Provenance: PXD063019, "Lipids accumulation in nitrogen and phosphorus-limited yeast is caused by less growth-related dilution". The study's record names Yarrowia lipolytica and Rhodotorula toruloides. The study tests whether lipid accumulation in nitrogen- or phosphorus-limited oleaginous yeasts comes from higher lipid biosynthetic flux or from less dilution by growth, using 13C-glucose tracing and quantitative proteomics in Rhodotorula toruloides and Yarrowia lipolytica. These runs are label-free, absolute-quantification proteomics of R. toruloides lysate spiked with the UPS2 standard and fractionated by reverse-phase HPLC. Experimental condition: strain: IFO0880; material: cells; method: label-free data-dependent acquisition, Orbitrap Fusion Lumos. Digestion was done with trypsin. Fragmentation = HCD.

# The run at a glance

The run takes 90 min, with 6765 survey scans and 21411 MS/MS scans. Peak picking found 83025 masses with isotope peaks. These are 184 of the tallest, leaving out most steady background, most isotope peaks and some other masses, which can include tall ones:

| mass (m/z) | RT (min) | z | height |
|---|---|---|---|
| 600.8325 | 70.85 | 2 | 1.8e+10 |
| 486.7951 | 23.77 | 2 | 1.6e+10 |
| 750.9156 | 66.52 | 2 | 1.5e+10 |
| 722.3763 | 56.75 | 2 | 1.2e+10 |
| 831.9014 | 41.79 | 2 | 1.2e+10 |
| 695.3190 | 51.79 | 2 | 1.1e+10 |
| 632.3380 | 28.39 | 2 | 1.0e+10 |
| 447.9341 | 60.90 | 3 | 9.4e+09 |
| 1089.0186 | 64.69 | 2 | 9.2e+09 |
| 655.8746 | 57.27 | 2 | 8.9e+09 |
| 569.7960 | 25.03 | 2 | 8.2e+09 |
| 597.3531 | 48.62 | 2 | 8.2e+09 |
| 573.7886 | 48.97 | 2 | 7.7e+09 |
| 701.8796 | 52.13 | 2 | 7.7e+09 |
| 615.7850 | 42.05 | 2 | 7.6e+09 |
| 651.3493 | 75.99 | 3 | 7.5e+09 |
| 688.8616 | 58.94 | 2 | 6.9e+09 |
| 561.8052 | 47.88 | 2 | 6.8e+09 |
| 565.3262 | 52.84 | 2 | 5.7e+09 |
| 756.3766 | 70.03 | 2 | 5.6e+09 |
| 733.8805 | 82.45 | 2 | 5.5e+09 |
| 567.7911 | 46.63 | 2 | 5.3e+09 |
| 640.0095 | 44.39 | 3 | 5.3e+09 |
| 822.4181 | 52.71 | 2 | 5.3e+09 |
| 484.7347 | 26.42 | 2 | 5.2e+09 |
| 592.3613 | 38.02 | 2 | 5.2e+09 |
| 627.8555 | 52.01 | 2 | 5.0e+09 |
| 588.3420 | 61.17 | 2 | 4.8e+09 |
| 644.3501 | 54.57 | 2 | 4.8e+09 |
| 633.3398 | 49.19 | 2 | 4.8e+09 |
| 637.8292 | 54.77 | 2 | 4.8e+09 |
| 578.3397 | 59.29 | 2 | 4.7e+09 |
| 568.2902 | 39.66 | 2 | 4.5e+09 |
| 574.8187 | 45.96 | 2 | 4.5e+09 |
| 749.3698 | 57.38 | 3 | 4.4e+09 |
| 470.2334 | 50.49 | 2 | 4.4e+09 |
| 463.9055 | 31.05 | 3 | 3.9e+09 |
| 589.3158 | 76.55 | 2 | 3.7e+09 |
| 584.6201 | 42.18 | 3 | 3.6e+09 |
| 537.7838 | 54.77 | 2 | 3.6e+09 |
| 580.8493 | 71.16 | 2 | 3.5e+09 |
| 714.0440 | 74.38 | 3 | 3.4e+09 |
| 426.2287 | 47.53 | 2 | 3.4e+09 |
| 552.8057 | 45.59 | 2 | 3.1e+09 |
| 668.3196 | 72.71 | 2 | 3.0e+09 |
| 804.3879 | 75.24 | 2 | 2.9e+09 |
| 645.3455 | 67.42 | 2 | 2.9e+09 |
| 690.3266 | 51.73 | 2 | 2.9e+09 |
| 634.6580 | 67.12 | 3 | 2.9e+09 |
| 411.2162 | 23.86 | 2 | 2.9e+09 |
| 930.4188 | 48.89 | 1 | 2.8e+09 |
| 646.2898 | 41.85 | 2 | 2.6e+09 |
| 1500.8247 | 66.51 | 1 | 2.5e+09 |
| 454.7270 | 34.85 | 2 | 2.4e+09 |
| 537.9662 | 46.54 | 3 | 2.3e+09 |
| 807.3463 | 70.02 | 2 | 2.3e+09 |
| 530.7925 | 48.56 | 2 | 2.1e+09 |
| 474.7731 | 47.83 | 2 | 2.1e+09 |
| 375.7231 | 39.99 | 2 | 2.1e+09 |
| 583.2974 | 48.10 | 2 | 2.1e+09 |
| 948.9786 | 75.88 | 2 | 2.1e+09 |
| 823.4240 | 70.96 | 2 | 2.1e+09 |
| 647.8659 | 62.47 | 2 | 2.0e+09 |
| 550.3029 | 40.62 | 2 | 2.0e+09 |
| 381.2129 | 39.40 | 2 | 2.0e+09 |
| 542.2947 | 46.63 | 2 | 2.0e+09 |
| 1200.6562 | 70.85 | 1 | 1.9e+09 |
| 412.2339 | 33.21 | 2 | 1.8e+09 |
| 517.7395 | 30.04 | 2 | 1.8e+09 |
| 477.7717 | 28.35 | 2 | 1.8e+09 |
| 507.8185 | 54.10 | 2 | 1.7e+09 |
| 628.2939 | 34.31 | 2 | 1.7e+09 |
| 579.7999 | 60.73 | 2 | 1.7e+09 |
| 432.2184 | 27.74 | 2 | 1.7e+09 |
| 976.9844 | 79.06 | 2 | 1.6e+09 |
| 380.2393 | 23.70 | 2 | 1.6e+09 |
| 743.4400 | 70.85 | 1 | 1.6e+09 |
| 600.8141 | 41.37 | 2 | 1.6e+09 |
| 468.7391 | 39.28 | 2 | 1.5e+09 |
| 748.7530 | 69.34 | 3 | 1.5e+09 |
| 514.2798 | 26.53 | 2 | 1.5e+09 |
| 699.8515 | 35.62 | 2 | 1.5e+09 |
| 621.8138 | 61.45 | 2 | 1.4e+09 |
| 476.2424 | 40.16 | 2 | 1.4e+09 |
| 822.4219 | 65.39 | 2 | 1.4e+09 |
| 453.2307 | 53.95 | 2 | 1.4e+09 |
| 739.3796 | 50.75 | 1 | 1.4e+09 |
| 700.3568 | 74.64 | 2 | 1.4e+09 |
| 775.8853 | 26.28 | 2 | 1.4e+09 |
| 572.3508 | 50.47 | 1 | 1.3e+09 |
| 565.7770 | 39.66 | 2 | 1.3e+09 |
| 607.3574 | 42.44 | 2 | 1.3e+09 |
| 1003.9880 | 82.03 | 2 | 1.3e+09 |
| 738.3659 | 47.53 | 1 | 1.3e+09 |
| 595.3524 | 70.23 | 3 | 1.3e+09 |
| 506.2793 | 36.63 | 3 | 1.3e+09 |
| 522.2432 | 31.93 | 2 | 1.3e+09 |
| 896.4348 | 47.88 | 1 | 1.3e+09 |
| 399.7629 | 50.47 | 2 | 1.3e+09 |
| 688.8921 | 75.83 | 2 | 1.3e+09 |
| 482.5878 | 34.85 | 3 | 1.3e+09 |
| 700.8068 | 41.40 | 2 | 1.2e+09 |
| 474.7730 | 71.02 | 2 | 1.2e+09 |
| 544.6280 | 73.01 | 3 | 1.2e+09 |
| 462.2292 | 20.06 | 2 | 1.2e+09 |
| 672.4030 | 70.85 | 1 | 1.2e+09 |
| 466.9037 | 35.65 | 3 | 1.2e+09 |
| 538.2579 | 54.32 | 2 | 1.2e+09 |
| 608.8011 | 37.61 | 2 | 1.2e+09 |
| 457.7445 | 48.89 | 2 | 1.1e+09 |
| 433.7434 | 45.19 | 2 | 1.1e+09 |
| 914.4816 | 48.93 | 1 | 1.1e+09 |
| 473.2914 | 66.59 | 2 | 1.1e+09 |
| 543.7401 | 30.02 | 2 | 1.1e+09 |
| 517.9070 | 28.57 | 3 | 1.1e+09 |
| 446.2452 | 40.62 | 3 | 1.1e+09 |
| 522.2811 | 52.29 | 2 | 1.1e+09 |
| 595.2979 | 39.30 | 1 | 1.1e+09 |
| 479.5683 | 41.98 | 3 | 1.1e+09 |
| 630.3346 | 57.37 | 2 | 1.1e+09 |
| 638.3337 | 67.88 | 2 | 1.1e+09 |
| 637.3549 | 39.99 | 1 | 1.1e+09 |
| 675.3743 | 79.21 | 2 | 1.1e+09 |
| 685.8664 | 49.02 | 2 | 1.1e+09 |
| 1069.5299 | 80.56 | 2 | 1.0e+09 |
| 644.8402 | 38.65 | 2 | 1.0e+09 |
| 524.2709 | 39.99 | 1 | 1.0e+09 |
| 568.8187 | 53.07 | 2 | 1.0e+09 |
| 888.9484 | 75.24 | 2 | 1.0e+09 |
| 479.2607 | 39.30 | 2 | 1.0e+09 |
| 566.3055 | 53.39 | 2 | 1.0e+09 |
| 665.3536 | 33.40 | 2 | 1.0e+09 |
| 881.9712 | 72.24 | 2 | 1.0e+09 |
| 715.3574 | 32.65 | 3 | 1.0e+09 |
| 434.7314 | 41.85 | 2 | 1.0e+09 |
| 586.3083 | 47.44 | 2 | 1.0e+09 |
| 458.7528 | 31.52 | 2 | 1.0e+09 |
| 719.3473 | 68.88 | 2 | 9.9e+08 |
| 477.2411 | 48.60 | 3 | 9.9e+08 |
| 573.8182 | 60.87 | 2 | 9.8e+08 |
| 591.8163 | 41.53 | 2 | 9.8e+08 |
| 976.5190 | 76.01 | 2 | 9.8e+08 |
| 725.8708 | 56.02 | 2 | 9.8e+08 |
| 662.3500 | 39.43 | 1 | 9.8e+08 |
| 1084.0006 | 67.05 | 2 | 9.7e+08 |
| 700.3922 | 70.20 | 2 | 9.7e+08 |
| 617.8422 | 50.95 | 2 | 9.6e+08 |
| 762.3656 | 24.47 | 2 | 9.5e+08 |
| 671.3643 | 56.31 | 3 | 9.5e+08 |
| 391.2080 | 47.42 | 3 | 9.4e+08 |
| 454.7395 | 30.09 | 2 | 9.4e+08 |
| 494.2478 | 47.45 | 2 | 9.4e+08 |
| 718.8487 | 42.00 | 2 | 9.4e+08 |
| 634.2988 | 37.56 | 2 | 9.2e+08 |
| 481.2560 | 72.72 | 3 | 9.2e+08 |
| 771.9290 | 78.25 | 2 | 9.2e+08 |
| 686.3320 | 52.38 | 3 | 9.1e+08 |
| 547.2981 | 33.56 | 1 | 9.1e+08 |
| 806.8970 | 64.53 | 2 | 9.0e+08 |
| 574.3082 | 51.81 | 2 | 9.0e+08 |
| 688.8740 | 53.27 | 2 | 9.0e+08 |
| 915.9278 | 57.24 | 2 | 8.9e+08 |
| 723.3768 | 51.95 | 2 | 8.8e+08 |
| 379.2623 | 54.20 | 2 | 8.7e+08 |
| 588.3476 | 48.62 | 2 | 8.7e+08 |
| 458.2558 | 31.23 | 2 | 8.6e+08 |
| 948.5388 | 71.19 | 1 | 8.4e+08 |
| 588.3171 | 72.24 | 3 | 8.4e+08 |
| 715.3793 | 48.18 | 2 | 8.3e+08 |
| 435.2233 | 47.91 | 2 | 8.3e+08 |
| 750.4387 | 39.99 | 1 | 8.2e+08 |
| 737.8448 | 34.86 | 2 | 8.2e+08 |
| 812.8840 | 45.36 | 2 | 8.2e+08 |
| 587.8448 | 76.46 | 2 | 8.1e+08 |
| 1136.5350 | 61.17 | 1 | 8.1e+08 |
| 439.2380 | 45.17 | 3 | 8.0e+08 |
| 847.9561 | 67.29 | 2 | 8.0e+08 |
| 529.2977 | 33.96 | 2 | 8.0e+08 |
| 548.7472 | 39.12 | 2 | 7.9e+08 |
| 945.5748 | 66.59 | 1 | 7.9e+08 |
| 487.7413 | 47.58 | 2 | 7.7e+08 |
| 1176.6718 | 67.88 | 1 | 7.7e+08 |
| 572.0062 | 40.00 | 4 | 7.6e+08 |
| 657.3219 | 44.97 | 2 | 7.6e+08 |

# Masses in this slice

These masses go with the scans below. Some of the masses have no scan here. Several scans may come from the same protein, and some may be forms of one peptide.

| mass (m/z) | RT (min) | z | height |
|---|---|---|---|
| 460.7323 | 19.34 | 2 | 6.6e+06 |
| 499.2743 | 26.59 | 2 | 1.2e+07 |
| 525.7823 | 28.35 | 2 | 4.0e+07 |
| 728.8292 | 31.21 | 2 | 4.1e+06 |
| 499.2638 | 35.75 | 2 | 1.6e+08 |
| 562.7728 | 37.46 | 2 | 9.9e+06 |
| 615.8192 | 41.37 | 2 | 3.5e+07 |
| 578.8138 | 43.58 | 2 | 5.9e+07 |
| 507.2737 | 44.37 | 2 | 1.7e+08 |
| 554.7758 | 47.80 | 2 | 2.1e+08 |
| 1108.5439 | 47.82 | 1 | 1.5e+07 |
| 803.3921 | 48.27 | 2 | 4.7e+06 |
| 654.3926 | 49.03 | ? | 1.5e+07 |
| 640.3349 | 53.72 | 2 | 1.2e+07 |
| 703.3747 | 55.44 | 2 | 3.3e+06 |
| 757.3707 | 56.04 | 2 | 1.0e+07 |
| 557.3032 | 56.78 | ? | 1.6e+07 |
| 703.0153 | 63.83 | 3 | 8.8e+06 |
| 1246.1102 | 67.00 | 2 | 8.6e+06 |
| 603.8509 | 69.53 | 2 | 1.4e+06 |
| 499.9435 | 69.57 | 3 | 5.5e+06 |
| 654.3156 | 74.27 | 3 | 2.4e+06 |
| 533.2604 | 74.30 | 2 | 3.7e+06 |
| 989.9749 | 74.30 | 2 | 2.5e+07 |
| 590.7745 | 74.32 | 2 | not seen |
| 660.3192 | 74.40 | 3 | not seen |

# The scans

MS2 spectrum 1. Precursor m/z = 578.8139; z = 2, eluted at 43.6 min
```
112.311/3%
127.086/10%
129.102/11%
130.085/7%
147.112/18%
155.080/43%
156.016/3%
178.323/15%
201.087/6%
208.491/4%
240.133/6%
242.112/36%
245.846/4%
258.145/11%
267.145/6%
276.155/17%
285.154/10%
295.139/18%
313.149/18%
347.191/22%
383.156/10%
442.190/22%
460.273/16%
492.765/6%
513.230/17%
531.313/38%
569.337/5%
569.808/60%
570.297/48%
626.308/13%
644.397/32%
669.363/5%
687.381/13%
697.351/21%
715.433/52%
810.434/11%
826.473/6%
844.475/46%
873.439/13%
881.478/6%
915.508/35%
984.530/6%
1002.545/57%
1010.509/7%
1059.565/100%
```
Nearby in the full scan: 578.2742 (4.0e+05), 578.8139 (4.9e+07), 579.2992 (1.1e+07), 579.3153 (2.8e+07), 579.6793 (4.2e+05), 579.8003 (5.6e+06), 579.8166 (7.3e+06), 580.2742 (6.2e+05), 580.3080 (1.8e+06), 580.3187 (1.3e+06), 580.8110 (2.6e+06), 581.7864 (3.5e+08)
Assigned peaks:
y1+ +K	147.112
y2+ +E	276.155
y3+ +A	347.191
y4+ +L	460.273
y5+ +A	531.313
y6+ +L	644.397
y7+ +A	715.433
y8+ +E	844.475
y9+ +A	915.508
y10+ +S	1002.545
y11+ +G	1059.565
b2+ +PG	155.080
b3+ +S	242.112
b4+ +A	313.149
b5+ +E	442.190
b6+ +A	513.230
b7+ +L	626.308
b8+ +A	697.351
b9+ +L	810.434
b10+ +A	881.478
b11+ +E	1010.509
y1-H2O+	129.102
y1-NH3+	130.085
y2-H2O+	258.145
y8-H2O+	826.473
y10-H2O+	984.530
y10-H2O++	492.765
b4-H2O+	295.139
a2+	127.086
a4+	285.154
precursor-H2O++	569.808
precursor-NH3++	570.297
int(AE)	201.087
Leading candidate: PGSAEALALAEK - very high

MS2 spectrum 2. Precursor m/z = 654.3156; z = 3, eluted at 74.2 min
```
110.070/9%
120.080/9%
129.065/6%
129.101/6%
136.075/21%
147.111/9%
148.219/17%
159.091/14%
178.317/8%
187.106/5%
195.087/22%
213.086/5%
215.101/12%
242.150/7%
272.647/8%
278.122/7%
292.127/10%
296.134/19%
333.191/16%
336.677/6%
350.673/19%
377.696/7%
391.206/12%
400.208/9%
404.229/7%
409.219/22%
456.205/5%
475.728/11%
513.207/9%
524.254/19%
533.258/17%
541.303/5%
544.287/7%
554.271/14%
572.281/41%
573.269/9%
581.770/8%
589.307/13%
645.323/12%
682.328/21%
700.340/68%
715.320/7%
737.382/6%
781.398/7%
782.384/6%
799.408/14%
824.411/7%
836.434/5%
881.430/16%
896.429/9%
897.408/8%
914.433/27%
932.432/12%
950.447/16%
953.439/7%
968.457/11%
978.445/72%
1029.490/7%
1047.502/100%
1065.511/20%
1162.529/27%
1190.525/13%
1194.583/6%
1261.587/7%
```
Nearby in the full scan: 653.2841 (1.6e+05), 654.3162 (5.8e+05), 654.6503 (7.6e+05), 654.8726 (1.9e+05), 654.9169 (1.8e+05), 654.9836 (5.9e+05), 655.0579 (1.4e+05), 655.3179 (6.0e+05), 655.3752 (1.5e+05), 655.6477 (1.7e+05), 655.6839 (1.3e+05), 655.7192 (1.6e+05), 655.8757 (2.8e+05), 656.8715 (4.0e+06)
Assigned peaks: no assignments
Leading candidate: none found

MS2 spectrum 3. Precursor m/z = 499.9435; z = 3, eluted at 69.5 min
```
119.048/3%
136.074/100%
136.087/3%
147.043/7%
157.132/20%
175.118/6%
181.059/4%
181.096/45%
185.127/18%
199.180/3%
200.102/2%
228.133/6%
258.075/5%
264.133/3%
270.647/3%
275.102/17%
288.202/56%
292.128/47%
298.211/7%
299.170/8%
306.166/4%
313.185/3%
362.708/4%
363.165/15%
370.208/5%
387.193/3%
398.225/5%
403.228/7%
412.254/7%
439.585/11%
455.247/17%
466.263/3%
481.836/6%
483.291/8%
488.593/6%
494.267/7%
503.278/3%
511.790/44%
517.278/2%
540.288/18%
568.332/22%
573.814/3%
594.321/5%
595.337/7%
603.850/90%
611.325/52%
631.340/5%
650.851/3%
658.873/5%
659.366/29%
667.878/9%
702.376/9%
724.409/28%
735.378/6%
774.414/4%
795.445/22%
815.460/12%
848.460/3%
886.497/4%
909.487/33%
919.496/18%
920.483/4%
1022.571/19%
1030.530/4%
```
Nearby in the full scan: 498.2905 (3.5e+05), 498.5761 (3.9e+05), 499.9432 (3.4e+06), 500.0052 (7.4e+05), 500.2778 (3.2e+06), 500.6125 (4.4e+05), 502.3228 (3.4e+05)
Assigned peaks:
y1+ +R	175.118
y2+ +I	288.202
y3+ +D	403.228
y4+ +H	540.288
y4++	270.647
y5+ +A	611.325
y5++	306.166
y6+ +I	724.409
y6++	362.708
y7+ +A	795.445
y7++	398.225
y8+ +N	909.487
y8++	455.247
y9+ +L	1022.571
y9++	511.790
y10++ +I	568.332
y11++ +A	603.850
y12++ +Q	667.878
b2+ +YQ	292.128
b3+ +A	363.165
b7+	774.414
y9-NH3++	503.278
y11-NH3++	595.337
y12-H2O++	658.873
y12-NH3++	659.366
b2-NH3+	275.102
a2+	264.133
precursor-NH3+++	494.267
int(AI-CO)	157.132
int(AI)	185.127
int(QA)	200.102
int(LN)	228.133
int(AIL)	298.211
int(LNA)	299.170
int(QAI)	313.185
int(NAIA)	370.208
int(AILN)	412.254
imm(Y)	136.074
Leading candidate: YQAILNAIAHDIR - very high

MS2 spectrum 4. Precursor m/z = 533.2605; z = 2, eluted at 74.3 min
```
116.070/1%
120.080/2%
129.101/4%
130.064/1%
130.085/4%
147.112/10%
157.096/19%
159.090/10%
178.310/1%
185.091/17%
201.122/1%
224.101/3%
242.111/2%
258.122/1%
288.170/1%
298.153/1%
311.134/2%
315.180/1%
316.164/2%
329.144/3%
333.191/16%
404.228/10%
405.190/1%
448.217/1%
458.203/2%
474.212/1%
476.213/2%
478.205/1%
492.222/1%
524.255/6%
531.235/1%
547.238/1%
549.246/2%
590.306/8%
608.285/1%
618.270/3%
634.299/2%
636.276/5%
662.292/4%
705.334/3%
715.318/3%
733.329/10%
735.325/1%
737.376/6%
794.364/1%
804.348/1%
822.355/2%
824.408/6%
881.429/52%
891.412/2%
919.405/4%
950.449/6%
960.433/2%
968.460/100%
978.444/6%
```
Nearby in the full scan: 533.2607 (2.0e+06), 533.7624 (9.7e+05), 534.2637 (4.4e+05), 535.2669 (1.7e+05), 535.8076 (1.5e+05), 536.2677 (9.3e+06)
Assigned peaks:
y1+ +K	147.112
y2+ +W	333.191
y3+ +A	404.228
y4+ +W	590.306
y5+ +F	737.376
y6+ +S	824.408
y7+ +G	881.429
y8+ +S	968.460
b2+ +PS	185.091
b3+ +G	242.111
b4+ +S	329.144
b5+ +F	476.213
b6+ +W	662.292
b7+ +A	733.329
b8+ +W	919.405
y1-H2O+	129.101
y1-NH3+	130.085
y2-H2O+	315.180
y2-NH3+	316.164
y8-H2O+	950.449
b3-H2O+	224.101
b4-H2O+	311.134
b5-H2O+	458.203
b7-H2O+	715.318
a2+	157.096
a5+	448.217
a6+	634.299
a7+	705.334
a8+	891.412
precursor-H2O++	524.255
int(WA)	258.122
int(FWA)	405.190
int(GSFW)	478.205
int(SFWA)	492.222
imm(F)	120.080
imm(W)	159.090
Leading candidate: PSGSFWAWK - very high

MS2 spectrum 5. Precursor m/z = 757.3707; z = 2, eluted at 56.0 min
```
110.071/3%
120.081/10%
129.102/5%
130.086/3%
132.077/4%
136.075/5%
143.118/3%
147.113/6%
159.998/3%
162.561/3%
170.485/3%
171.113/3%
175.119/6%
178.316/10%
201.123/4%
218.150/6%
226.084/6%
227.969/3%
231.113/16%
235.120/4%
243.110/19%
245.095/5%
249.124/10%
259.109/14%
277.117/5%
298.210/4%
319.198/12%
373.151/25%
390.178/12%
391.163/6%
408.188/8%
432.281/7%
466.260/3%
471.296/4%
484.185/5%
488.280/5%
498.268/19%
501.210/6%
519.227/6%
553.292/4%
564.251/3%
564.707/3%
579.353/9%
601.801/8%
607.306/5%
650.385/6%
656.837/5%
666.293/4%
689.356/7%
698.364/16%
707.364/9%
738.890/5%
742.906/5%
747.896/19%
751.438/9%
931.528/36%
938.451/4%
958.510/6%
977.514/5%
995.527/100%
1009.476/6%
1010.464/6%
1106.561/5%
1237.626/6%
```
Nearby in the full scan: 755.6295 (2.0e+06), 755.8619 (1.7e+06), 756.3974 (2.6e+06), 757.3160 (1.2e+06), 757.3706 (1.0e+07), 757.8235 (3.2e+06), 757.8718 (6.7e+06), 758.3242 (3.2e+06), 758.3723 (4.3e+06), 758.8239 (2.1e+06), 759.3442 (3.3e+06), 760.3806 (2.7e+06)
Assigned peaks:
y1+ +K	147.113
y2+ +A	218.150
y3+ +T	319.198
y4+ +L	432.281
y5+ +F	579.353
y6+ +A	650.385
y7+ +T	751.438
y9+ +PM(+15.99)	995.527
y9++	498.268
y11+ +NQ	1237.626
b2+ +EF	277.117
b3+ +N	391.163
b4+ +Q	519.227
y1-H2O+	129.102
y1-NH3+	130.086
y2-NH3+	201.123
y9-CH4SO+	931.528
y9-H2O+	977.514
y10-NH3+	1106.561
y10-H2O++	553.292
b2-H2O+	259.109
b3-H2O+	373.151
b4-H2O+	501.210
a2+	249.124
int(NQ)	243.110
int(PM(+15.99))	245.095
int(FNQ)	390.178
int(PM(+15.99)TAF)	564.251
imm(F)	120.081
Leading candidate: EFNQPM(+15.99)TAFLTAK - very high

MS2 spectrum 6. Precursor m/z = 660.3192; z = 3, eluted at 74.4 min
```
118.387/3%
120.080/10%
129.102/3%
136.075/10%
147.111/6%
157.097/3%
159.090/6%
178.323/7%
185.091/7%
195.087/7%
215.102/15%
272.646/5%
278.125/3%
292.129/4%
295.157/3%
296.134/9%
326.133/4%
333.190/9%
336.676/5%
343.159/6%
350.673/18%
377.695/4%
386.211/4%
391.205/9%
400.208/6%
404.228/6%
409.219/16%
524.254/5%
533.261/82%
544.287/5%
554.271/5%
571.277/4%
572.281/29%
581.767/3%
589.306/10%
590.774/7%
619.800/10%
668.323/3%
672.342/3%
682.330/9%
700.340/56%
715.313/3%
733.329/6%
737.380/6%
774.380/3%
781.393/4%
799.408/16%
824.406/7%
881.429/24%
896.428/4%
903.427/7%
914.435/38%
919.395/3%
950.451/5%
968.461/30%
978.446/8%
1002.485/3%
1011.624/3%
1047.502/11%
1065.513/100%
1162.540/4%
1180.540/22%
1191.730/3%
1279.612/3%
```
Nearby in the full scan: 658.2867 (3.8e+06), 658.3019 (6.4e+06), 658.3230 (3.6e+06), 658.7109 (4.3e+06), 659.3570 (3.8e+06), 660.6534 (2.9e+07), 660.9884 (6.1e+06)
Relative to scan 4, this peptide measures about 913.43 Da heavier. The peaks in common include scan 4's y1+, y2+, y3+, y5+, y6+, y7+ and y8+.
Assigned peaks:
y1+ +K	147.111
y2+ +W	333.190
y3+ +A	404.228
y5+ +FW	737.380
y6+ +S	824.406
y7+ +G	881.429
y8+ +S	968.461
y9+ +P	1065.513
y9++	533.261
y10+ +D	1180.540
y10++	590.774
y11+ +V	1279.612
b2+ +GH	195.087
b3+ +T	296.134
b4+ +L	409.219
b5+ +Y	572.281
b6+ +Q	700.340
b6++	350.673
b7+ +V	799.408
b7++	400.208
b8+ +D	914.435
y1-H2O+	129.102
y8-H2O+	950.451
y9-H2O+	1047.502
y9-H2O++	524.254
y10-H2O+	1162.540
y10-H2O++	581.767
b3-H2O+	278.125
b4-H2O+	391.205
b5-H2O+	554.271
b6-H2O+	682.330
b7-H2O+	781.393
b8-H2O+	896.428
a5+	544.287
a6+	672.342
int(PS-CO)	157.097
int(PS)	185.091
int(VD)	215.102
int(YQ)	292.129
int(QVD)	343.159
imm(F)	120.080
imm(Y)	136.075
imm(W)	159.090
Leading candidate: GHTLYQVDPSGSFWAWK - very high

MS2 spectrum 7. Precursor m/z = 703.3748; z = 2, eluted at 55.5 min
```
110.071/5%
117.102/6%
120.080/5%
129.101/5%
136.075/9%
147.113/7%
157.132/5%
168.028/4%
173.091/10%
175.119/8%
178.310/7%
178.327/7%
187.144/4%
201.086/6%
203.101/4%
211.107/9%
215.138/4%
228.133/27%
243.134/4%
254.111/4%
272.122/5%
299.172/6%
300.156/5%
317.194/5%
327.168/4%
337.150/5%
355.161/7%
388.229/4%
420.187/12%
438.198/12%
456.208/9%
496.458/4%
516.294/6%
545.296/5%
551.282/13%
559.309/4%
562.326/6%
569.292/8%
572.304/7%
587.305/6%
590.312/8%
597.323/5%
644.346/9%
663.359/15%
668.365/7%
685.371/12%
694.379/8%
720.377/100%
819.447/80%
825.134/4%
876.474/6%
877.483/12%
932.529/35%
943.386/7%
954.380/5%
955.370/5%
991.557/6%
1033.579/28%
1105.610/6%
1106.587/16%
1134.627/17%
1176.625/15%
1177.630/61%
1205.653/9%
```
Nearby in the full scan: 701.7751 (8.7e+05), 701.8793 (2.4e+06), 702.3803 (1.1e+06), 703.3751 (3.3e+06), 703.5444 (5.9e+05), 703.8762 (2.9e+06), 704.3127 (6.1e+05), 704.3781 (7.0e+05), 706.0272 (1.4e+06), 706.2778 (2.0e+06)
Assigned peaks:
y1+ +R	175.119
y3+ +AA	317.194
y4+ +A	388.229
y5+ +Q	516.294
y6+ +F	663.359
y7+ +G	720.377
y8+ +V	819.447
y9+ +L	932.529
y10+ +T	1033.579
y11+ +T	1134.627
y12+ +A	1205.653
b2+ +EA	201.086
b3+ +A	272.122
b6+ +TTL	587.305
y11-NH3++	559.309
b3-H2O+	254.111
b4-H2O+	355.161
b5-H2O+	456.208
b6-H2O+	569.292
b7-H2O+	668.365
a2+	173.091
precursor-H2O++	694.379
int(TL-CO)	187.144
int(TT)	203.101
int(TL)	215.138
imm(F)	120.080
Leading candidate: EAATTLVGFQAAAR - very high

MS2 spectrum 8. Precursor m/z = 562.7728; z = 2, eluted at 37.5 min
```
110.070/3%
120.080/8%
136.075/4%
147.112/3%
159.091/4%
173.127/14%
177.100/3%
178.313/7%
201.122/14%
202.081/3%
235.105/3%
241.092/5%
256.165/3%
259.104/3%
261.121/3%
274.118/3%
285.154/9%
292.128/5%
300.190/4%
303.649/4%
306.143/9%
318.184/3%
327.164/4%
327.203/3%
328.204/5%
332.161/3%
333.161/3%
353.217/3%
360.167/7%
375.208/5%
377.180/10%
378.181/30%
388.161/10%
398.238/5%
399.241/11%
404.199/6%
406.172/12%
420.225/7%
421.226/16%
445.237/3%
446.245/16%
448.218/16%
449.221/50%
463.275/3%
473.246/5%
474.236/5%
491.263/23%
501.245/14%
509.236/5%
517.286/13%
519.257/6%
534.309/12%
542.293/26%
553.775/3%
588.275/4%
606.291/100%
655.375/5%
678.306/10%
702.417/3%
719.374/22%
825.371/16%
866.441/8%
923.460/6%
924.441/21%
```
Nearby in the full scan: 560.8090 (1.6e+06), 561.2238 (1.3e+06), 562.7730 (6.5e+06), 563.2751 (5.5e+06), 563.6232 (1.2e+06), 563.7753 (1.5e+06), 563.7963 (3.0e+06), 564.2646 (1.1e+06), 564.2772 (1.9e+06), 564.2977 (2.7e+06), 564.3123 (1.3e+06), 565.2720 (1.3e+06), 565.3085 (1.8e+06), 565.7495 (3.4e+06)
Assigned peaks:
y1+ +K	147.112
y5+	509.236
y6+ +P	606.291
y6++	303.649
y7+ +L	719.374
y8+ +F	866.441
y9+ +G	923.460
b3+ +GGS	202.081
b4+ +G	259.104
b5+ +F	406.172
b6+ +L	519.257
y2-NH3+	201.122
y5-CH4SO+	445.237
y6-CH4SO+	542.293
y6-H2O+	588.275
y7-CH4SO+	655.375
b4-H2O+	241.092
b5-H2O+	388.161
b6-H2O+	501.245
a6+	491.263
precursor-H2O++	553.775
int(SGF-H2O)	274.118
int(SGF)	292.128
imm(F)	120.080
Leading candidate: GGSGFLPGSM(+15.99)AK - very high

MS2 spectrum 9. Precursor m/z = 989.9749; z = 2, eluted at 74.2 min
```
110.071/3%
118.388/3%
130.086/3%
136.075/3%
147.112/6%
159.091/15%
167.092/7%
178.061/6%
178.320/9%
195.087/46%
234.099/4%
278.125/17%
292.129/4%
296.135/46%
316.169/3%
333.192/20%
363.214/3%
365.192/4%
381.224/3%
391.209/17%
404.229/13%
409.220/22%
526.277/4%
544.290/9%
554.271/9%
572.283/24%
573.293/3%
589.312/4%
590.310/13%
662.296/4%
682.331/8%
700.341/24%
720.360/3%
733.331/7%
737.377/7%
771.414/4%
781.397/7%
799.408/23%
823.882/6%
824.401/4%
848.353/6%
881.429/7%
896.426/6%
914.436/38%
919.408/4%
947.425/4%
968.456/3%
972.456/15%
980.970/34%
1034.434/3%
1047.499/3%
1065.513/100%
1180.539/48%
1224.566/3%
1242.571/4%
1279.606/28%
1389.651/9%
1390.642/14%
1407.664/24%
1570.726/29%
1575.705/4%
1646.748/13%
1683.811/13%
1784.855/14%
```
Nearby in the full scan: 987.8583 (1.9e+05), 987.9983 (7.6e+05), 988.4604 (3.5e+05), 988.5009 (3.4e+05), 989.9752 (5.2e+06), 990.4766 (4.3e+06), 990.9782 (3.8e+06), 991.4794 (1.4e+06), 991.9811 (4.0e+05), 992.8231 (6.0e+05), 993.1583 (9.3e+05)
The same neutral mass as scan 6, in a different charge state and at about the same time. Shared peaks include that scan's y3+, y5+, y6+, y7+, y8+, y9+, y10+ and y11+.
Assigned peaks:
y1+ +K	147.112
y2+ +W	333.192
y3+ +A	404.229
y4+ +W	590.310
y5+ +F	737.377
y6+ +S	824.401
y7+ +G	881.429
y8+ +S	968.456
y9+ +P	1065.513
y10+ +D	1180.539
y11+ +V	1279.606
y12+ +Q	1407.664
y13+ +Y	1570.726
y14+ +L	1683.811
y15+ +T	1784.855
b2+ +GH	195.087
b3+ +T	296.135
b4+ +L	409.220
b5+ +Y	572.283
b6+ +Q	700.341
b7+ +V	799.408
b8+ +D	914.436
b12+	1242.571
b13+ +F	1389.651
b14+ +W	1575.705
b15+ +A	1646.748
b15++	823.882
y1-NH3+	130.086
y2-NH3+	316.169
y9-H2O+	1047.499
y12-NH3+	1390.642
b3-H2O+	278.125
b4-H2O+	391.209
b5-H2O+	554.271
b6-H2O+	682.331
b7-H2O+	781.397
b8-H2O+	896.426
b12-H2O+	1224.566
a2+	167.092
a4+	381.224
a5+	544.290
a7+	771.414
precursor-H2O++	980.970
int(YQ)	292.129
int(PSGSFW)	662.296
imm(H)	110.071
imm(Y)	136.075
imm(W)	159.091
Leading candidate: GHTLYQVDPSGSFWAWK - very high

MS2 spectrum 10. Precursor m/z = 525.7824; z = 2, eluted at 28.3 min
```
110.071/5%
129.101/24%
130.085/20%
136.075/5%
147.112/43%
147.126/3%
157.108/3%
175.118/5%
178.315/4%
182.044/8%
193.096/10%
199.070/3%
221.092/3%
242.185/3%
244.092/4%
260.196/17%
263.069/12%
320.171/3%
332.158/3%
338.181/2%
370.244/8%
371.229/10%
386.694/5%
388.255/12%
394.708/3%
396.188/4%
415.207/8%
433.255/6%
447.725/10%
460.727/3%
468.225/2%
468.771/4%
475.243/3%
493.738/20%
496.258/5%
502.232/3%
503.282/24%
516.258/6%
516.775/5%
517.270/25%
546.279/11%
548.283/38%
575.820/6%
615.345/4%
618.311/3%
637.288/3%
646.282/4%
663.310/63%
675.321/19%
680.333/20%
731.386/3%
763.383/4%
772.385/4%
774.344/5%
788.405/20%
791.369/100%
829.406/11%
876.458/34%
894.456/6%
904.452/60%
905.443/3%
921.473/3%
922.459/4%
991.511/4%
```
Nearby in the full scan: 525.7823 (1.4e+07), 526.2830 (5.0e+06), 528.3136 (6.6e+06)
Assigned peaks:
y1+ +K	147.112
y2+ +I	260.196
y3+ +Q	388.255
y4+ +D	503.282
y5+ +D	618.311
y6+ +L	731.386
y7+ +Y	894.456
b2+ +RY	320.171
b3+ +L	433.255
b4+ +D	548.283
b5+ +D	663.310
b5++	332.158
b6+ +Q	791.369
b6++	396.188
b7+ +I	904.452
y1-H2O+	129.101
y1-NH3+	130.085
y2-H2O+	242.185
y3-H2O+	370.244
y3-NH3+	371.229
b5-NH3+	646.282
b6-NH3+	774.344
a7+	876.458
precursor-H2O++	516.775
precursor-NH3++	517.270
int(DQ)	244.092
imm(Y)	136.075
Leading candidate: RYLDDQIK - very high

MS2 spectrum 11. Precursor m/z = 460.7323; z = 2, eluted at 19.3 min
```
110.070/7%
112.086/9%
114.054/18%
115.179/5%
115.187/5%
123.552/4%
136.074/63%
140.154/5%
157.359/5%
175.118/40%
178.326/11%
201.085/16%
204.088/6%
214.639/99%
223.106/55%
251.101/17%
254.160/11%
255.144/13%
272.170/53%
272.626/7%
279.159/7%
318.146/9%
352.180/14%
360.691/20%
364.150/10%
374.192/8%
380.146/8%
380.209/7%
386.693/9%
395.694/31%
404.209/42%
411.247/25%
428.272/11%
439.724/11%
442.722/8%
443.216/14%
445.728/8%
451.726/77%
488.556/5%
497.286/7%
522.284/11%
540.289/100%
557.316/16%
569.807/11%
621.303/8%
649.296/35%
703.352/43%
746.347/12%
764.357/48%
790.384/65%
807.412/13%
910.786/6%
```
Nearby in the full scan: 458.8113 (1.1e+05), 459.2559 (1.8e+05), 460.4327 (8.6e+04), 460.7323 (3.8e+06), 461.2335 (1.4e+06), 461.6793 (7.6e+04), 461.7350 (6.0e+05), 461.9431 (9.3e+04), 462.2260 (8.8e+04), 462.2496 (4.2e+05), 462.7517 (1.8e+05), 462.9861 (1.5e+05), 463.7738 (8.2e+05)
Assigned peaks:
y1+ +R	175.118
y2+ +P	272.170
y3+ +R	428.272
y4+ +E	557.316
y4++	279.159
y5++ +Y	360.691
y6+ +S	807.412
y6++	404.209
b1+ +(+42.01)-A	114.054
b2+ +S	201.085
b3+ +Y	364.150
b5+ +ER	649.296
b6+ +P	746.347
y2-H2O+	254.160
y2-NH3+	255.144
y3-NH3+	411.247
y4-NH3+	540.289
y5-NH3+	703.352
y5-NH3++	352.180
y6-NH3+	790.384
y6-NH3++	395.694
precursor-H2O++	451.726
int(SY-CO)	223.106
int(SY)	251.101
int(SYE)	380.146
imm(R-NH3)	112.086
imm(Y)	136.074
Leading candidate: (+42.01)-ASYERPR - very high

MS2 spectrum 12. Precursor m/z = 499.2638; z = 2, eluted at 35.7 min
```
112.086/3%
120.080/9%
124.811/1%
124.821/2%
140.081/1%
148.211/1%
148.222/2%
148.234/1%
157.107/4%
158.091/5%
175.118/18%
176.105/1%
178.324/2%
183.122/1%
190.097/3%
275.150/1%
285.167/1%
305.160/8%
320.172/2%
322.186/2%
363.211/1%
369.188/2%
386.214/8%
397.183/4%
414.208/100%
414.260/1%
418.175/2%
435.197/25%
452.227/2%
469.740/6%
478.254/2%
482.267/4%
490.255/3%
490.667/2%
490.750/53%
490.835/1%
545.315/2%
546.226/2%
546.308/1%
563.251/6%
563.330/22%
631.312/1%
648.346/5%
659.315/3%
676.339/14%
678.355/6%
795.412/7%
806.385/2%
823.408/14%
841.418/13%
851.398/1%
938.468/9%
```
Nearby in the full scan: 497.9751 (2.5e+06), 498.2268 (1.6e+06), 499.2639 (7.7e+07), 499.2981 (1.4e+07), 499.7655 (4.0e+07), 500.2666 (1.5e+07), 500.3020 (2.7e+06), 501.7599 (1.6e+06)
Assigned peaks:
y1+ +R	175.118
y2+ +F	322.186
y4+ +QI	563.330
y5+ +D	678.355
y6+ +Y	841.418
b2+ +RY	320.172
b3+ +D	435.197
b4+ +Q	563.251
b5+ +I	676.339
b6+ +F	823.408
y1-H2O+	157.107
y1-NH3+	158.091
y2-NH3+	305.160
y4-H2O+	545.315
y4-NH3+	546.308
b3-NH3+	418.175
b4-NH3+	546.226
b5-NH3+	659.315
b6-NH3+	806.385
a5+	648.346
a6+	795.412
precursor-H2O++	490.255
precursor-NH3++	490.750
imm(R-NH3)	112.086
imm(F)	120.080
Leading candidate: RYDQIFR - very high

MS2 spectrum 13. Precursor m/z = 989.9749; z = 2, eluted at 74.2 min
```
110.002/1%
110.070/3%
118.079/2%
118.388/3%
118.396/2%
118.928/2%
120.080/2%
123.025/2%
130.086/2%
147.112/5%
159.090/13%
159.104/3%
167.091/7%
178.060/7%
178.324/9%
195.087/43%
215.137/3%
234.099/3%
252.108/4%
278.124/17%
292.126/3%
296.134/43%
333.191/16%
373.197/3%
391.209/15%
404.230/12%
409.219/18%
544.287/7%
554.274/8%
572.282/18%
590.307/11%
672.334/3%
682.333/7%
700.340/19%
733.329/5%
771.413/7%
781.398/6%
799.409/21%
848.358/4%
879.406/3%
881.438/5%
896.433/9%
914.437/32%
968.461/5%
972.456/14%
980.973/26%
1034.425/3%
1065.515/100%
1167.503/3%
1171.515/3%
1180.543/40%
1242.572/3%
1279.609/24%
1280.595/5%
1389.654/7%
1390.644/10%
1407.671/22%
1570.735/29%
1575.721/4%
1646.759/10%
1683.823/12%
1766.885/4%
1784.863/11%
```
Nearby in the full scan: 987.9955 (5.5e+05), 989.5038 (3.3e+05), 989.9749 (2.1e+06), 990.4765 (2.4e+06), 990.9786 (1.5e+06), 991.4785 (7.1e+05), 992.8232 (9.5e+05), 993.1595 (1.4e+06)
The same precursor as scan 9 and at about the same time. Recurring here: scan 9's y8+, y9+, y10+, y11+, y12+, y13+, y14+ and y15+.
Assigned peaks:
y1+ +K	147.112
y2+ +W	333.191
y3+ +A	404.230
y4+ +W	590.307
y7+ +GSF	881.438
y8+ +S	968.461
y9+ +P	1065.515
y10+ +D	1180.543
y11+ +V	1279.609
y12+ +Q	1407.671
y13+ +Y	1570.735
y14+ +L	1683.823
y15+ +T	1784.863
b2+ +GH	195.087
b3+ +T	296.134
b4+ +L	409.219
b5+ +Y	572.282
b6+ +Q	700.340
b7+ +V	799.409
b8+ +D	914.437
b12+	1242.572
b13+ +F	1389.654
b14+ +W	1575.721
b15+ +A	1646.759
y1-NH3+	130.086
y12-NH3+	1390.644
b3-H2O+	278.124
b4-H2O+	391.209
b5-H2O+	554.274
b6-H2O+	682.333
b7-H2O+	781.398
b8-H2O+	896.433
a2+	167.091
a5+	544.287
a7+	771.413
precursor-H2O++	980.973
int(TL)	215.137
imm(H)	110.070
imm(F)	120.080
imm(W)	159.090
Leading candidate: GHTLYQVDPSGSFWAWK - very high

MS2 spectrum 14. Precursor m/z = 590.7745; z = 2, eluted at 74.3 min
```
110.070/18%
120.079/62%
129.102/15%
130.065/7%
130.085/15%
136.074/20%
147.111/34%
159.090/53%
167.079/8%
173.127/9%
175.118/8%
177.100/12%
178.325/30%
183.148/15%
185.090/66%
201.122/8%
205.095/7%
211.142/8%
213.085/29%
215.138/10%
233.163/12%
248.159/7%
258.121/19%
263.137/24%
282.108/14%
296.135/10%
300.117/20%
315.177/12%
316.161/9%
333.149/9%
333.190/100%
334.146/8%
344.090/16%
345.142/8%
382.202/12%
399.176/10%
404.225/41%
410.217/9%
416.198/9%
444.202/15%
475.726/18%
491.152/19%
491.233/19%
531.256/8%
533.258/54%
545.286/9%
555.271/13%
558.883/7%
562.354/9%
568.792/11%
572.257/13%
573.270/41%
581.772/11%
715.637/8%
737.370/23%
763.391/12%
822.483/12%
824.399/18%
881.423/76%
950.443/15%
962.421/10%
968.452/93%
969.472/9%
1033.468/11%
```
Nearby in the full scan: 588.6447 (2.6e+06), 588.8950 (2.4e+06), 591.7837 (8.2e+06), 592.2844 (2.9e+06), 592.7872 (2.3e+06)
Compared with scan 4, the neutral mass is about 115.03 Da heavier. Recurring here: scan 4's y1+, y2+, y3+, y5+, y6+, y7+ and y8+. Shifted by that mass: scan 4's b2+ to 300.117 (b3+ here).
Assigned peaks:
y1+ +K	147.111
y2+ +W	333.190
y3+ +A	404.225
y5+ +FW	737.370
y6+ +S	824.399
y7+ +G	881.423
y8+ +S	968.452
y9++ +P	533.258
b2+ +DP	213.085
b3+ +S	300.117
y1-H2O+	129.102
y1-NH3+	130.085
y2-H2O+	315.177
y2-NH3+	316.161
y4-NH3+	573.270
y8-H2O+	950.443
y8-H2O++	475.726
b3-H2O+	282.108
a2+	185.090
int(WA)	258.121
int(WAW)	444.202
imm(F)	120.079
imm(W)	159.090
Leading candidate: DPSGSFWAWK - very high

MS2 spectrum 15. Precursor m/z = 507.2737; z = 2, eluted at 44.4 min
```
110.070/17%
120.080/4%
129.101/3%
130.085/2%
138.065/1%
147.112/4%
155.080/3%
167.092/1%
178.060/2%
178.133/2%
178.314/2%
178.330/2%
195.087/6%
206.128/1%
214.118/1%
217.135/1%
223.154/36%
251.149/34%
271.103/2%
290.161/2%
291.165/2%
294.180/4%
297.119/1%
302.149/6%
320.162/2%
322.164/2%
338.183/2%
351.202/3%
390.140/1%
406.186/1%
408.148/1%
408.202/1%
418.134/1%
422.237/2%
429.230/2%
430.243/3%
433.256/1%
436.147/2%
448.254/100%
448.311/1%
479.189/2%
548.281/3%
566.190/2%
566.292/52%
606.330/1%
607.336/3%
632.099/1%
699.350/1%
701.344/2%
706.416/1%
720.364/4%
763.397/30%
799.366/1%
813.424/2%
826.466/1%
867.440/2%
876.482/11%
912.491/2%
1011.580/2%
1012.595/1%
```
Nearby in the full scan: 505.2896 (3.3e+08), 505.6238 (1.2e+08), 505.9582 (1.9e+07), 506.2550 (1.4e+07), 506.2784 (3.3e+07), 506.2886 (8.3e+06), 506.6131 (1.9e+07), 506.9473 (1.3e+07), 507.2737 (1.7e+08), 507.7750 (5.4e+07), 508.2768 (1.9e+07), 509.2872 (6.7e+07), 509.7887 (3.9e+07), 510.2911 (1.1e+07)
Assigned peaks:
y1+ +K	147.112
y2+ +F	294.180
y3+ +G	351.202
y4+ +P	448.254
y7+ +SLD	763.397
y8+ +I	876.482
b2+ +HI	251.149
b3+ +S	338.183
b5+ +LD	566.292
b7+ +PG	720.364
b8+ +F	867.440
y1-H2O+	129.101
y1-NH3+	130.085
y4-H2O+	430.243
b4-H2O+	433.256
b5-H2O+	548.281
a2+	223.154
int(PG)	155.080
int(PGF)	302.149
int(ISLD)	429.230
imm(H)	110.070
imm(F)	120.080
Leading candidate: HISLDPGFK - very high

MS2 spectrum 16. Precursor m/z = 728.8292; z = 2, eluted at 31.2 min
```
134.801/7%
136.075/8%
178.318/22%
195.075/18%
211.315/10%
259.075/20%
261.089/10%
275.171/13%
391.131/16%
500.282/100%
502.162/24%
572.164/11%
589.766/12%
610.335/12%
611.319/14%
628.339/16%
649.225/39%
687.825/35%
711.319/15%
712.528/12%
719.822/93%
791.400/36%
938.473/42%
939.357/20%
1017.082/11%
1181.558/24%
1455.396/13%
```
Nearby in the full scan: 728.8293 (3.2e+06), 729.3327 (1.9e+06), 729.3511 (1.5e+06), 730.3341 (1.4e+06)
Assigned peaks:
y3+ +GAK	275.171
y5+ +PQ	500.282
y6+ +Q	628.339
y7+ +Y	791.400
y8+ +F	938.473
y10+ +DQ	1181.558
b3+ +QM(+15.99)D	391.131
y6-NH3+	611.319
b2-NH3+	259.075
b4-NH3+	502.162
b5-NH3+	649.225
b7-H2O+	939.357
precursor-H2O++	719.822
imm(Y)	136.075
Leading candidate: QM(+15.99)DQFYQPQGAK - very high

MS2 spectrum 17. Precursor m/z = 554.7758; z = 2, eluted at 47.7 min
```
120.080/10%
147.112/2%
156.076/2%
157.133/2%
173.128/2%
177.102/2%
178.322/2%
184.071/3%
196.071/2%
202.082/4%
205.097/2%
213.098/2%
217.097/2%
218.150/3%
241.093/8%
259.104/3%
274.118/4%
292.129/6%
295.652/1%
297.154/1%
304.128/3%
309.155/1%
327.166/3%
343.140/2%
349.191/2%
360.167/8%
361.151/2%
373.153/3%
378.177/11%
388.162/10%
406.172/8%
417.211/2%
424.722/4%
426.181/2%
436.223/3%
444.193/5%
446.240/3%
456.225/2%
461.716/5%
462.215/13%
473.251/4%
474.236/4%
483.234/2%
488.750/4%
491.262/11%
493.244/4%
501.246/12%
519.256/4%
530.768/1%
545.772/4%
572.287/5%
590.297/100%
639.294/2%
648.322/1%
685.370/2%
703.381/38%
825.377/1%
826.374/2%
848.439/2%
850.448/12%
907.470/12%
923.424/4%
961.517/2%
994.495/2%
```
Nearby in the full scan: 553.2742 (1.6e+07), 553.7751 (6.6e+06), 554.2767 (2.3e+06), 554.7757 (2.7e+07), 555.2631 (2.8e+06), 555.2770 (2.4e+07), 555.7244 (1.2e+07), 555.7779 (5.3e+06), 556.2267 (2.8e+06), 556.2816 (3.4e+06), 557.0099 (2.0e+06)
Relative to scan 8, the neutral mass is about 15.99 Da lighter. Shared peaks include that scan's b3+, b4+, b5+, b6+ and y1+. Shifted by that mass, divided by the ion's charge: scan 8's y5+ to 493.244, y6+ to 590.297, y6++ to 295.652, y7+ to 703.381, y8+ to 850.448.
Assigned peaks:
y1+ +K	147.112
y2+ +A	218.150
y3+ +M	349.191
y4+ +S	436.223
y5+ +G	493.244
y6+ +P	590.297
y6++	295.652
y7+ +L	703.381
y8+ +F	850.448
y9+ +G	907.470
y10+ +S	994.495
b3+ +GGS	202.082
b4+ +G	259.104
b5+ +F	406.172
b6+ +L	519.256
y6-H2O+	572.287
y7-H2O+	685.370
y8-NH3++	417.211
y10-H2O++	488.750
b3-H2O+	184.071
b4-H2O+	241.093
b5-H2O+	388.162
b6-H2O+	501.246
a5+	378.177
a6+	491.262
precursor-H2O++	545.772
int(GF-CO)	177.102
int(GF)	205.097
int(SGF-H2O)	274.118
int(SGF)	292.129
int(PGSM)	373.153
int(PGSMA)	444.193
imm(F)	120.080
Leading candidate: GGSGFLPGSMAK - very high

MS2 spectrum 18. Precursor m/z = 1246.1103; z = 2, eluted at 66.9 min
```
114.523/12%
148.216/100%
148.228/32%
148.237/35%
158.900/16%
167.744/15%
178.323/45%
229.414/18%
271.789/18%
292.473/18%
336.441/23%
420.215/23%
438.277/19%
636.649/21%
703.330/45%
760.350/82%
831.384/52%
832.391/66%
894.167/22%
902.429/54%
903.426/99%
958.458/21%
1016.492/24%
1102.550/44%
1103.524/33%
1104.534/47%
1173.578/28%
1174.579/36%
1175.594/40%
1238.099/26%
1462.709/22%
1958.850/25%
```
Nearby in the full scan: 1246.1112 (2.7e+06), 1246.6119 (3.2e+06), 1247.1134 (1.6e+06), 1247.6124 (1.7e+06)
Assigned peaks:
y4+	420.215
y7+ +PDA	703.330
y8+ +G	760.350
y9+ +A	831.384
y10+ +A	902.429
y12+ +SL	1102.550
y13+ +A	1173.578
y24++	1103.524
b5-H2O+	438.277
y13+ 13C	1174.579
Leading candidate: TLAGLSGSQSESSLASLAAGPDATDGK - high

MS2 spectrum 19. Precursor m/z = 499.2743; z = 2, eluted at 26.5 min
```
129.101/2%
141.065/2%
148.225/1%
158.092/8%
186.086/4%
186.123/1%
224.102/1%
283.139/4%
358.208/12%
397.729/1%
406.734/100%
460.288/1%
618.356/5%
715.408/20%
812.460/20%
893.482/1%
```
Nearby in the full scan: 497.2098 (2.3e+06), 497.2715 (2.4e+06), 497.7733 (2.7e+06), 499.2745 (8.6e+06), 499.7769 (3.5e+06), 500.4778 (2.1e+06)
Assigned peaks:
y4+	460.288
y6+ +SA	618.356
y7+ +P	715.408
y7++	358.208
y8+ +P	812.460
y8++	406.734
b2+ +NA	186.086
b3+ +P	283.139
y8-H2O++	397.729
a2+	158.092
Leading candidate: NAPPSAATLR - high

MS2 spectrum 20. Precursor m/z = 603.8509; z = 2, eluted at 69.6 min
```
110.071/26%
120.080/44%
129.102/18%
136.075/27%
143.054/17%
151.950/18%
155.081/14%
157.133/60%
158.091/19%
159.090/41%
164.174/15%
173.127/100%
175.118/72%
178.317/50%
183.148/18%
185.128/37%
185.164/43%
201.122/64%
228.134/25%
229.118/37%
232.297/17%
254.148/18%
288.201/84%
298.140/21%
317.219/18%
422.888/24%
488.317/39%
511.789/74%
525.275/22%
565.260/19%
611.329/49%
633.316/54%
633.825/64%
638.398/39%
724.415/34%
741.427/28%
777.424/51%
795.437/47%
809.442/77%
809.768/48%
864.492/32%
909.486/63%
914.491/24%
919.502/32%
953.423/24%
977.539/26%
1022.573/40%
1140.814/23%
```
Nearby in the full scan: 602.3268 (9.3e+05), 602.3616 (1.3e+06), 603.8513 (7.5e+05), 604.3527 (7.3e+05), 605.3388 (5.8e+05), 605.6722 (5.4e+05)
Against scan 3, the neutral mass is about 291.12 Da lighter. The peaks in common include that scan's y1+, y2+, y5+, y6+, y7+, y8+, y9+ and y9++.
Assigned peaks:
y1+ +R	175.118
y2+ +I	288.201
y5+ +AHD	611.329
y6+ +I	724.415
y7+ +A	795.437
y8+ +N	909.486
y9+ +L	1022.573
y9++	511.789
b2+ +AI	185.128
b9+	919.502
y1-NH3+	158.091
y7-H2O+	777.424
a2+	157.133
imm(H)	110.071
Leading candidate: AILNAIAHDIR - very high

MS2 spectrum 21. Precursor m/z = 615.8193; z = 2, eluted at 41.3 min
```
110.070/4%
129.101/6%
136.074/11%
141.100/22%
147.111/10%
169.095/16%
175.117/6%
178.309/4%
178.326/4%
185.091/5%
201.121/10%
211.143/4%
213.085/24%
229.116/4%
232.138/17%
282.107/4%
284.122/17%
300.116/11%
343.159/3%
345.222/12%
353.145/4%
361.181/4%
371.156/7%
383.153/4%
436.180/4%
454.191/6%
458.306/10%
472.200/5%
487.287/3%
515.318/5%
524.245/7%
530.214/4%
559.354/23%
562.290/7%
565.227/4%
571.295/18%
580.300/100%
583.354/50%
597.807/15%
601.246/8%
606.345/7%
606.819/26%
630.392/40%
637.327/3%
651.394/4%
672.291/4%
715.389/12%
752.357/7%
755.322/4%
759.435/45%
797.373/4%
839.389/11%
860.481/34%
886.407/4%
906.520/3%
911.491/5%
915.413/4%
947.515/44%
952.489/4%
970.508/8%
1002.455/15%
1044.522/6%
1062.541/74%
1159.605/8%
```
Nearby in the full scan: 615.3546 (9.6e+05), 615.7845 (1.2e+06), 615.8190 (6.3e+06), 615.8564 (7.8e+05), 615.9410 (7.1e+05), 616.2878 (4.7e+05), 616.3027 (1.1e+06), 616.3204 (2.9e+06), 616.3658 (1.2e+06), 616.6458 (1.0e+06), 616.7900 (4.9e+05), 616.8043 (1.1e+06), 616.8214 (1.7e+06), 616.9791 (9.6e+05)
Assigned peaks:
y1+ +R	175.117
y2+ +G	232.138
y3+ +I	345.222
y4+ +L	458.306
y5+ +T	559.354
y6+ +A	630.392
y7+ +E	759.435
y8+ +T	860.481
y9+ +S	947.515
y10+ +D	1062.541
y11+ +P	1159.605
y11++	580.300
b2+ +AP	169.095
b3+ +D	284.122
b4+ +S	371.156
b5+ +T	472.200
b6+ +E	601.246
b7+ +A	672.291
b9+ +TL	886.407
y10-H2O+	1044.522
y11-H2O++	571.295
b4-H2O+	353.145
b5-H2O+	454.191
b8-H2O+	755.322
a2+	141.100
a4+	343.159
precursor-H2O++	606.819
int(PD-CO)	185.091
int(PD)	213.085
int(PDS-H2O)	282.107
int(PDS)	300.116
Leading candidate: APDSTEATLIGR - very high
Likely also present: EVYSDLYGER (2+, m/z 615.78): b2+ 229.116, y3+ 361.181, y4+ 524.245, y5+ 637.327, y6+ 752.357, y7+ 839.389, y8+ 1002.455

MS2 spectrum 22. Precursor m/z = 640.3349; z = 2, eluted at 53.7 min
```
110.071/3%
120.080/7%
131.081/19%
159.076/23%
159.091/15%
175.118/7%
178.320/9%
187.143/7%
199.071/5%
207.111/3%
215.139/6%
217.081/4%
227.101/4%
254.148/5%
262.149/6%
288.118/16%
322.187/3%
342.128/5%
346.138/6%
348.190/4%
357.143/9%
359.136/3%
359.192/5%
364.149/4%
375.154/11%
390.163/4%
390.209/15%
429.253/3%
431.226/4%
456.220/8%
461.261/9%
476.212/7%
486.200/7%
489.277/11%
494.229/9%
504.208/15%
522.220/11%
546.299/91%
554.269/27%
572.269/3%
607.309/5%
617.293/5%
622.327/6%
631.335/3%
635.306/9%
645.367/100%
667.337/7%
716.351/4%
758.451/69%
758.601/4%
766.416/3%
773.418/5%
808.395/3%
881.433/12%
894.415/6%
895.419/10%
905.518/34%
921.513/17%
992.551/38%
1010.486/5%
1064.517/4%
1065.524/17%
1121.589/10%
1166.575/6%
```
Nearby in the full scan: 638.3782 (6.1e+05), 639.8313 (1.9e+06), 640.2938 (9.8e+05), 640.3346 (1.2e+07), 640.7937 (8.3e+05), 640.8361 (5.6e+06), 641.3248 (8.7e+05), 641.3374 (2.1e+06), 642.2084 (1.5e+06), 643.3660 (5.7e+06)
Assigned peaks:
y1+ +R	175.118
y2+ +S	262.149
y3+ +Q	390.209
y4+ +V	489.277
y5+ +G	546.299
y6+ +V	645.367
y7+ +I	758.451
y8+ +F	905.518
y9+ +S	992.551
y10+ +E	1121.589
b2+ +SA	159.076
b3+ +E	288.118
b4+ +S	375.154
b5+ +F	522.220
b6+ +I	635.306
b4-H2O+	357.143
b5-H2O+	504.208
b6-H2O+	617.293
a2+	131.081
a6+	607.309
precursor-H2O++	631.335
int(ES-H2O)	199.071
int(ES)	217.081
int(ESF-H2O)	346.138
int(SFI)	348.190
int(ESF)	364.149
imm(F)	120.080
Leading candidate: SAESFIVGVQSR - very high

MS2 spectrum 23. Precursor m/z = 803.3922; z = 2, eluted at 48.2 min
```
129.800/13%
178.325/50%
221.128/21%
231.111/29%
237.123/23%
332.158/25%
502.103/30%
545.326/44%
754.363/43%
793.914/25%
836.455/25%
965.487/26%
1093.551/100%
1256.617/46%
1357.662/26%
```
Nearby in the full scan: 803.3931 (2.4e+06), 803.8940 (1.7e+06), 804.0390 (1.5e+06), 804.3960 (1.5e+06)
Assigned peaks:
y5+	545.326
y7+ +YQ	836.455
y8+ +E	965.487
y10+ +GA	1093.551
y11+ +Y	1256.617
y12+ +T	1357.662
b2-H2O+	231.111
b3-H2O+	332.158
a2+	221.128
Leading candidate: FTTYGAEYQPSTLK - high

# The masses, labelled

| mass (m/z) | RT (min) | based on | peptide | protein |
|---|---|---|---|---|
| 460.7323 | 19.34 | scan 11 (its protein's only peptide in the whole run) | (+42.01)-ASYERPR | Sorting nexin MVP1 (A0A0K3CR68) (rests on one peptide) |
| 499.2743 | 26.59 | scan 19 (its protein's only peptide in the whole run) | NAPPSAATLR | Rrp15p-domain containing protein (A0A0K3CB27) (rests on one peptide) |
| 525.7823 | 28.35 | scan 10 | RYLDDQIK | BY PROTMAP: gi|472585658|gb|EMS23209.1| Ras GTPase-activating protein [Rhodosporidium toruloides NP11] gi|647400654|emb|CDR46321.1| RHTO0S12e02960g1_1 [Rhodosporidium toruloides] (A0A0K3CQH9) |
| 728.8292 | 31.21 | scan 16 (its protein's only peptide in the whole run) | QM(+15.99)DQFYQPQGAK | RHTO0S18e01222g2_1 (A0A061BN53) (rests on one peptide) |
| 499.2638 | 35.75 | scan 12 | RYDQIFR | Actin cytoskeleton-regulatory complex protein PAN1 (A0A0K3CLC6) |
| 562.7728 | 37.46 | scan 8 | GGSGFLPGSM(+15.99)AK | Actin cytoskeleton-regulatory complex protein PAN1 (A0A0K3CLC6) |
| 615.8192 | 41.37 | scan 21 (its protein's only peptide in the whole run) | APDSTEATLIGR | Voltage-dependent anion channel-domain containing protein (A0A2T0AGU2) (rests on one peptide) |
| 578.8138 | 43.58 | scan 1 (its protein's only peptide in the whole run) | PGSAEALALAEK | Peptidyl-tRNA hydrolase-domain containing protein (A0A2T0ABL1) (rests on one peptide) |
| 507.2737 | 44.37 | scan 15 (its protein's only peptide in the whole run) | HISLDPGFK | HAD-like domain-containing protein (A0A0K3CV83) (rests on one peptide) |
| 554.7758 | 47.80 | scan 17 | GGSGFLPGSMAK | Actin cytoskeleton-regulatory complex protein PAN1 (A0A0K3CLC6) |
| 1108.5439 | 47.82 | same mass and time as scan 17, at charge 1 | GGSGFLPGSMAK | Actin cytoskeleton-regulatory complex protein PAN1 (A0A0K3CLC6) |
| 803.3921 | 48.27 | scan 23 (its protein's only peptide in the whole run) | FTTYGAEYQPSTLK | Large ribosomal subunit protein bL34m (A0A2T0AC09) (rests on one peptide) |
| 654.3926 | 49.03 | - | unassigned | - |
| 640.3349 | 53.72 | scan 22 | SAESFIVGVQSR | BY PROTMAP: gi|472585658|gb|EMS23209.1| Ras GTPase-activating protein [Rhodosporidium toruloides NP11] gi|647400654|emb|CDR46321.1| RHTO0S12e02960g1_1 [Rhodosporidium toruloides] (A0A0K3CQH9) |
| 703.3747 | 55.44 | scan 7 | EAATTLVGFQAAAR | BY PROTMAP: gi|472585658|gb|EMS23209.1| Ras GTPase-activating protein [Rhodosporidium toruloides NP11] gi|647400654|emb|CDR46321.1| RHTO0S12e02960g1_1 [Rhodosporidium toruloides] (A0A0K3CQH9) |
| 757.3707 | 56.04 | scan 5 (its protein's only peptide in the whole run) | EFNQPM(+15.99)TAFLTAK | Phenazine biosynthesis PhzC/PhzF family protein (A0A0K3CHR1) (rests on one peptide) |
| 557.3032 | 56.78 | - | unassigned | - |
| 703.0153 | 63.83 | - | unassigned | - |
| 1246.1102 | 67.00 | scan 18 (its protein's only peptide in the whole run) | TLAGLSGSQSESSLASLAAGPDATDGK | FGENESH: predicted gene_8.469 protein (A0A0K3CIG6) (rests on one peptide) |
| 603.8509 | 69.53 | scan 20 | AILNAIAHDIR | BY PROTMAP: gi|472585658|gb|EMS23209.1| Ras GTPase-activating protein [Rhodosporidium toruloides NP11] gi|647400654|emb|CDR46321.1| RHTO0S12e02960g1_1 [Rhodosporidium toruloides] (A0A0K3CQH9) |
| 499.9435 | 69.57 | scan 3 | YQAILNAIAHDIR | BY PROTMAP: gi|472585658|gb|EMS23209.1| Ras GTPase-activating protein [Rhodosporidium toruloides NP11] gi|647400654|emb|CDR46321.1| RHTO0S12e02960g1_1 [Rhodosporidium toruloides] (A0A0K3CQH9) |
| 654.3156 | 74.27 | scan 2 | unassigned | - |
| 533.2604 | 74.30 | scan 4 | PSGSFWAWK | Proteasome subunit alpha type (A0A511KD17) |
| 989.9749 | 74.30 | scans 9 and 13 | GHTLYQVDPSGSFWAWK | Proteasome subunit alpha type (A0A511KD17) |
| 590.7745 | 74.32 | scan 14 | DPSGSFWAWK | Proteasome subunit alpha type (A0A511KD17) |
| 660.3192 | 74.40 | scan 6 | GHTLYQVDPSGSFWAWK | Proteasome subunit alpha type (A0A511KD17) |

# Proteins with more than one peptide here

- Scans 3, 7, 10, 20 and 22: 5 peptides of BY PROTMAP: gi|472585658|gb|EMS23209.1| Ras GTPase-activating protein [Rhodosporidium toruloides NP11] gi|647400654|emb|CDR46321.1| RHTO0S12e02960g1_1 [Rhodosporidium toruloides] (FGENESH: predicted gene_14.141, A0A0K3CQH9). These scans cover residues 604-617, 694-705, 1448-1460 and 1488-1495 of its 1636 residues.
- Scans 4, 6, 9, 13 and 14: 3 peptides of Proteasome subunit alpha type (Rt10032_c05g2280, A0A511KD17). These scans cover residues 148-164 of its 256 residues.
- Scans 8, 12 and 17: 2 peptides of Actin cytoskeleton-regulatory complex protein PAN1 (FGENESH: predicted gene_11.110, A0A0K3CLC6). These scans cover residues 199-205 and 210-221 of its 1801 residues.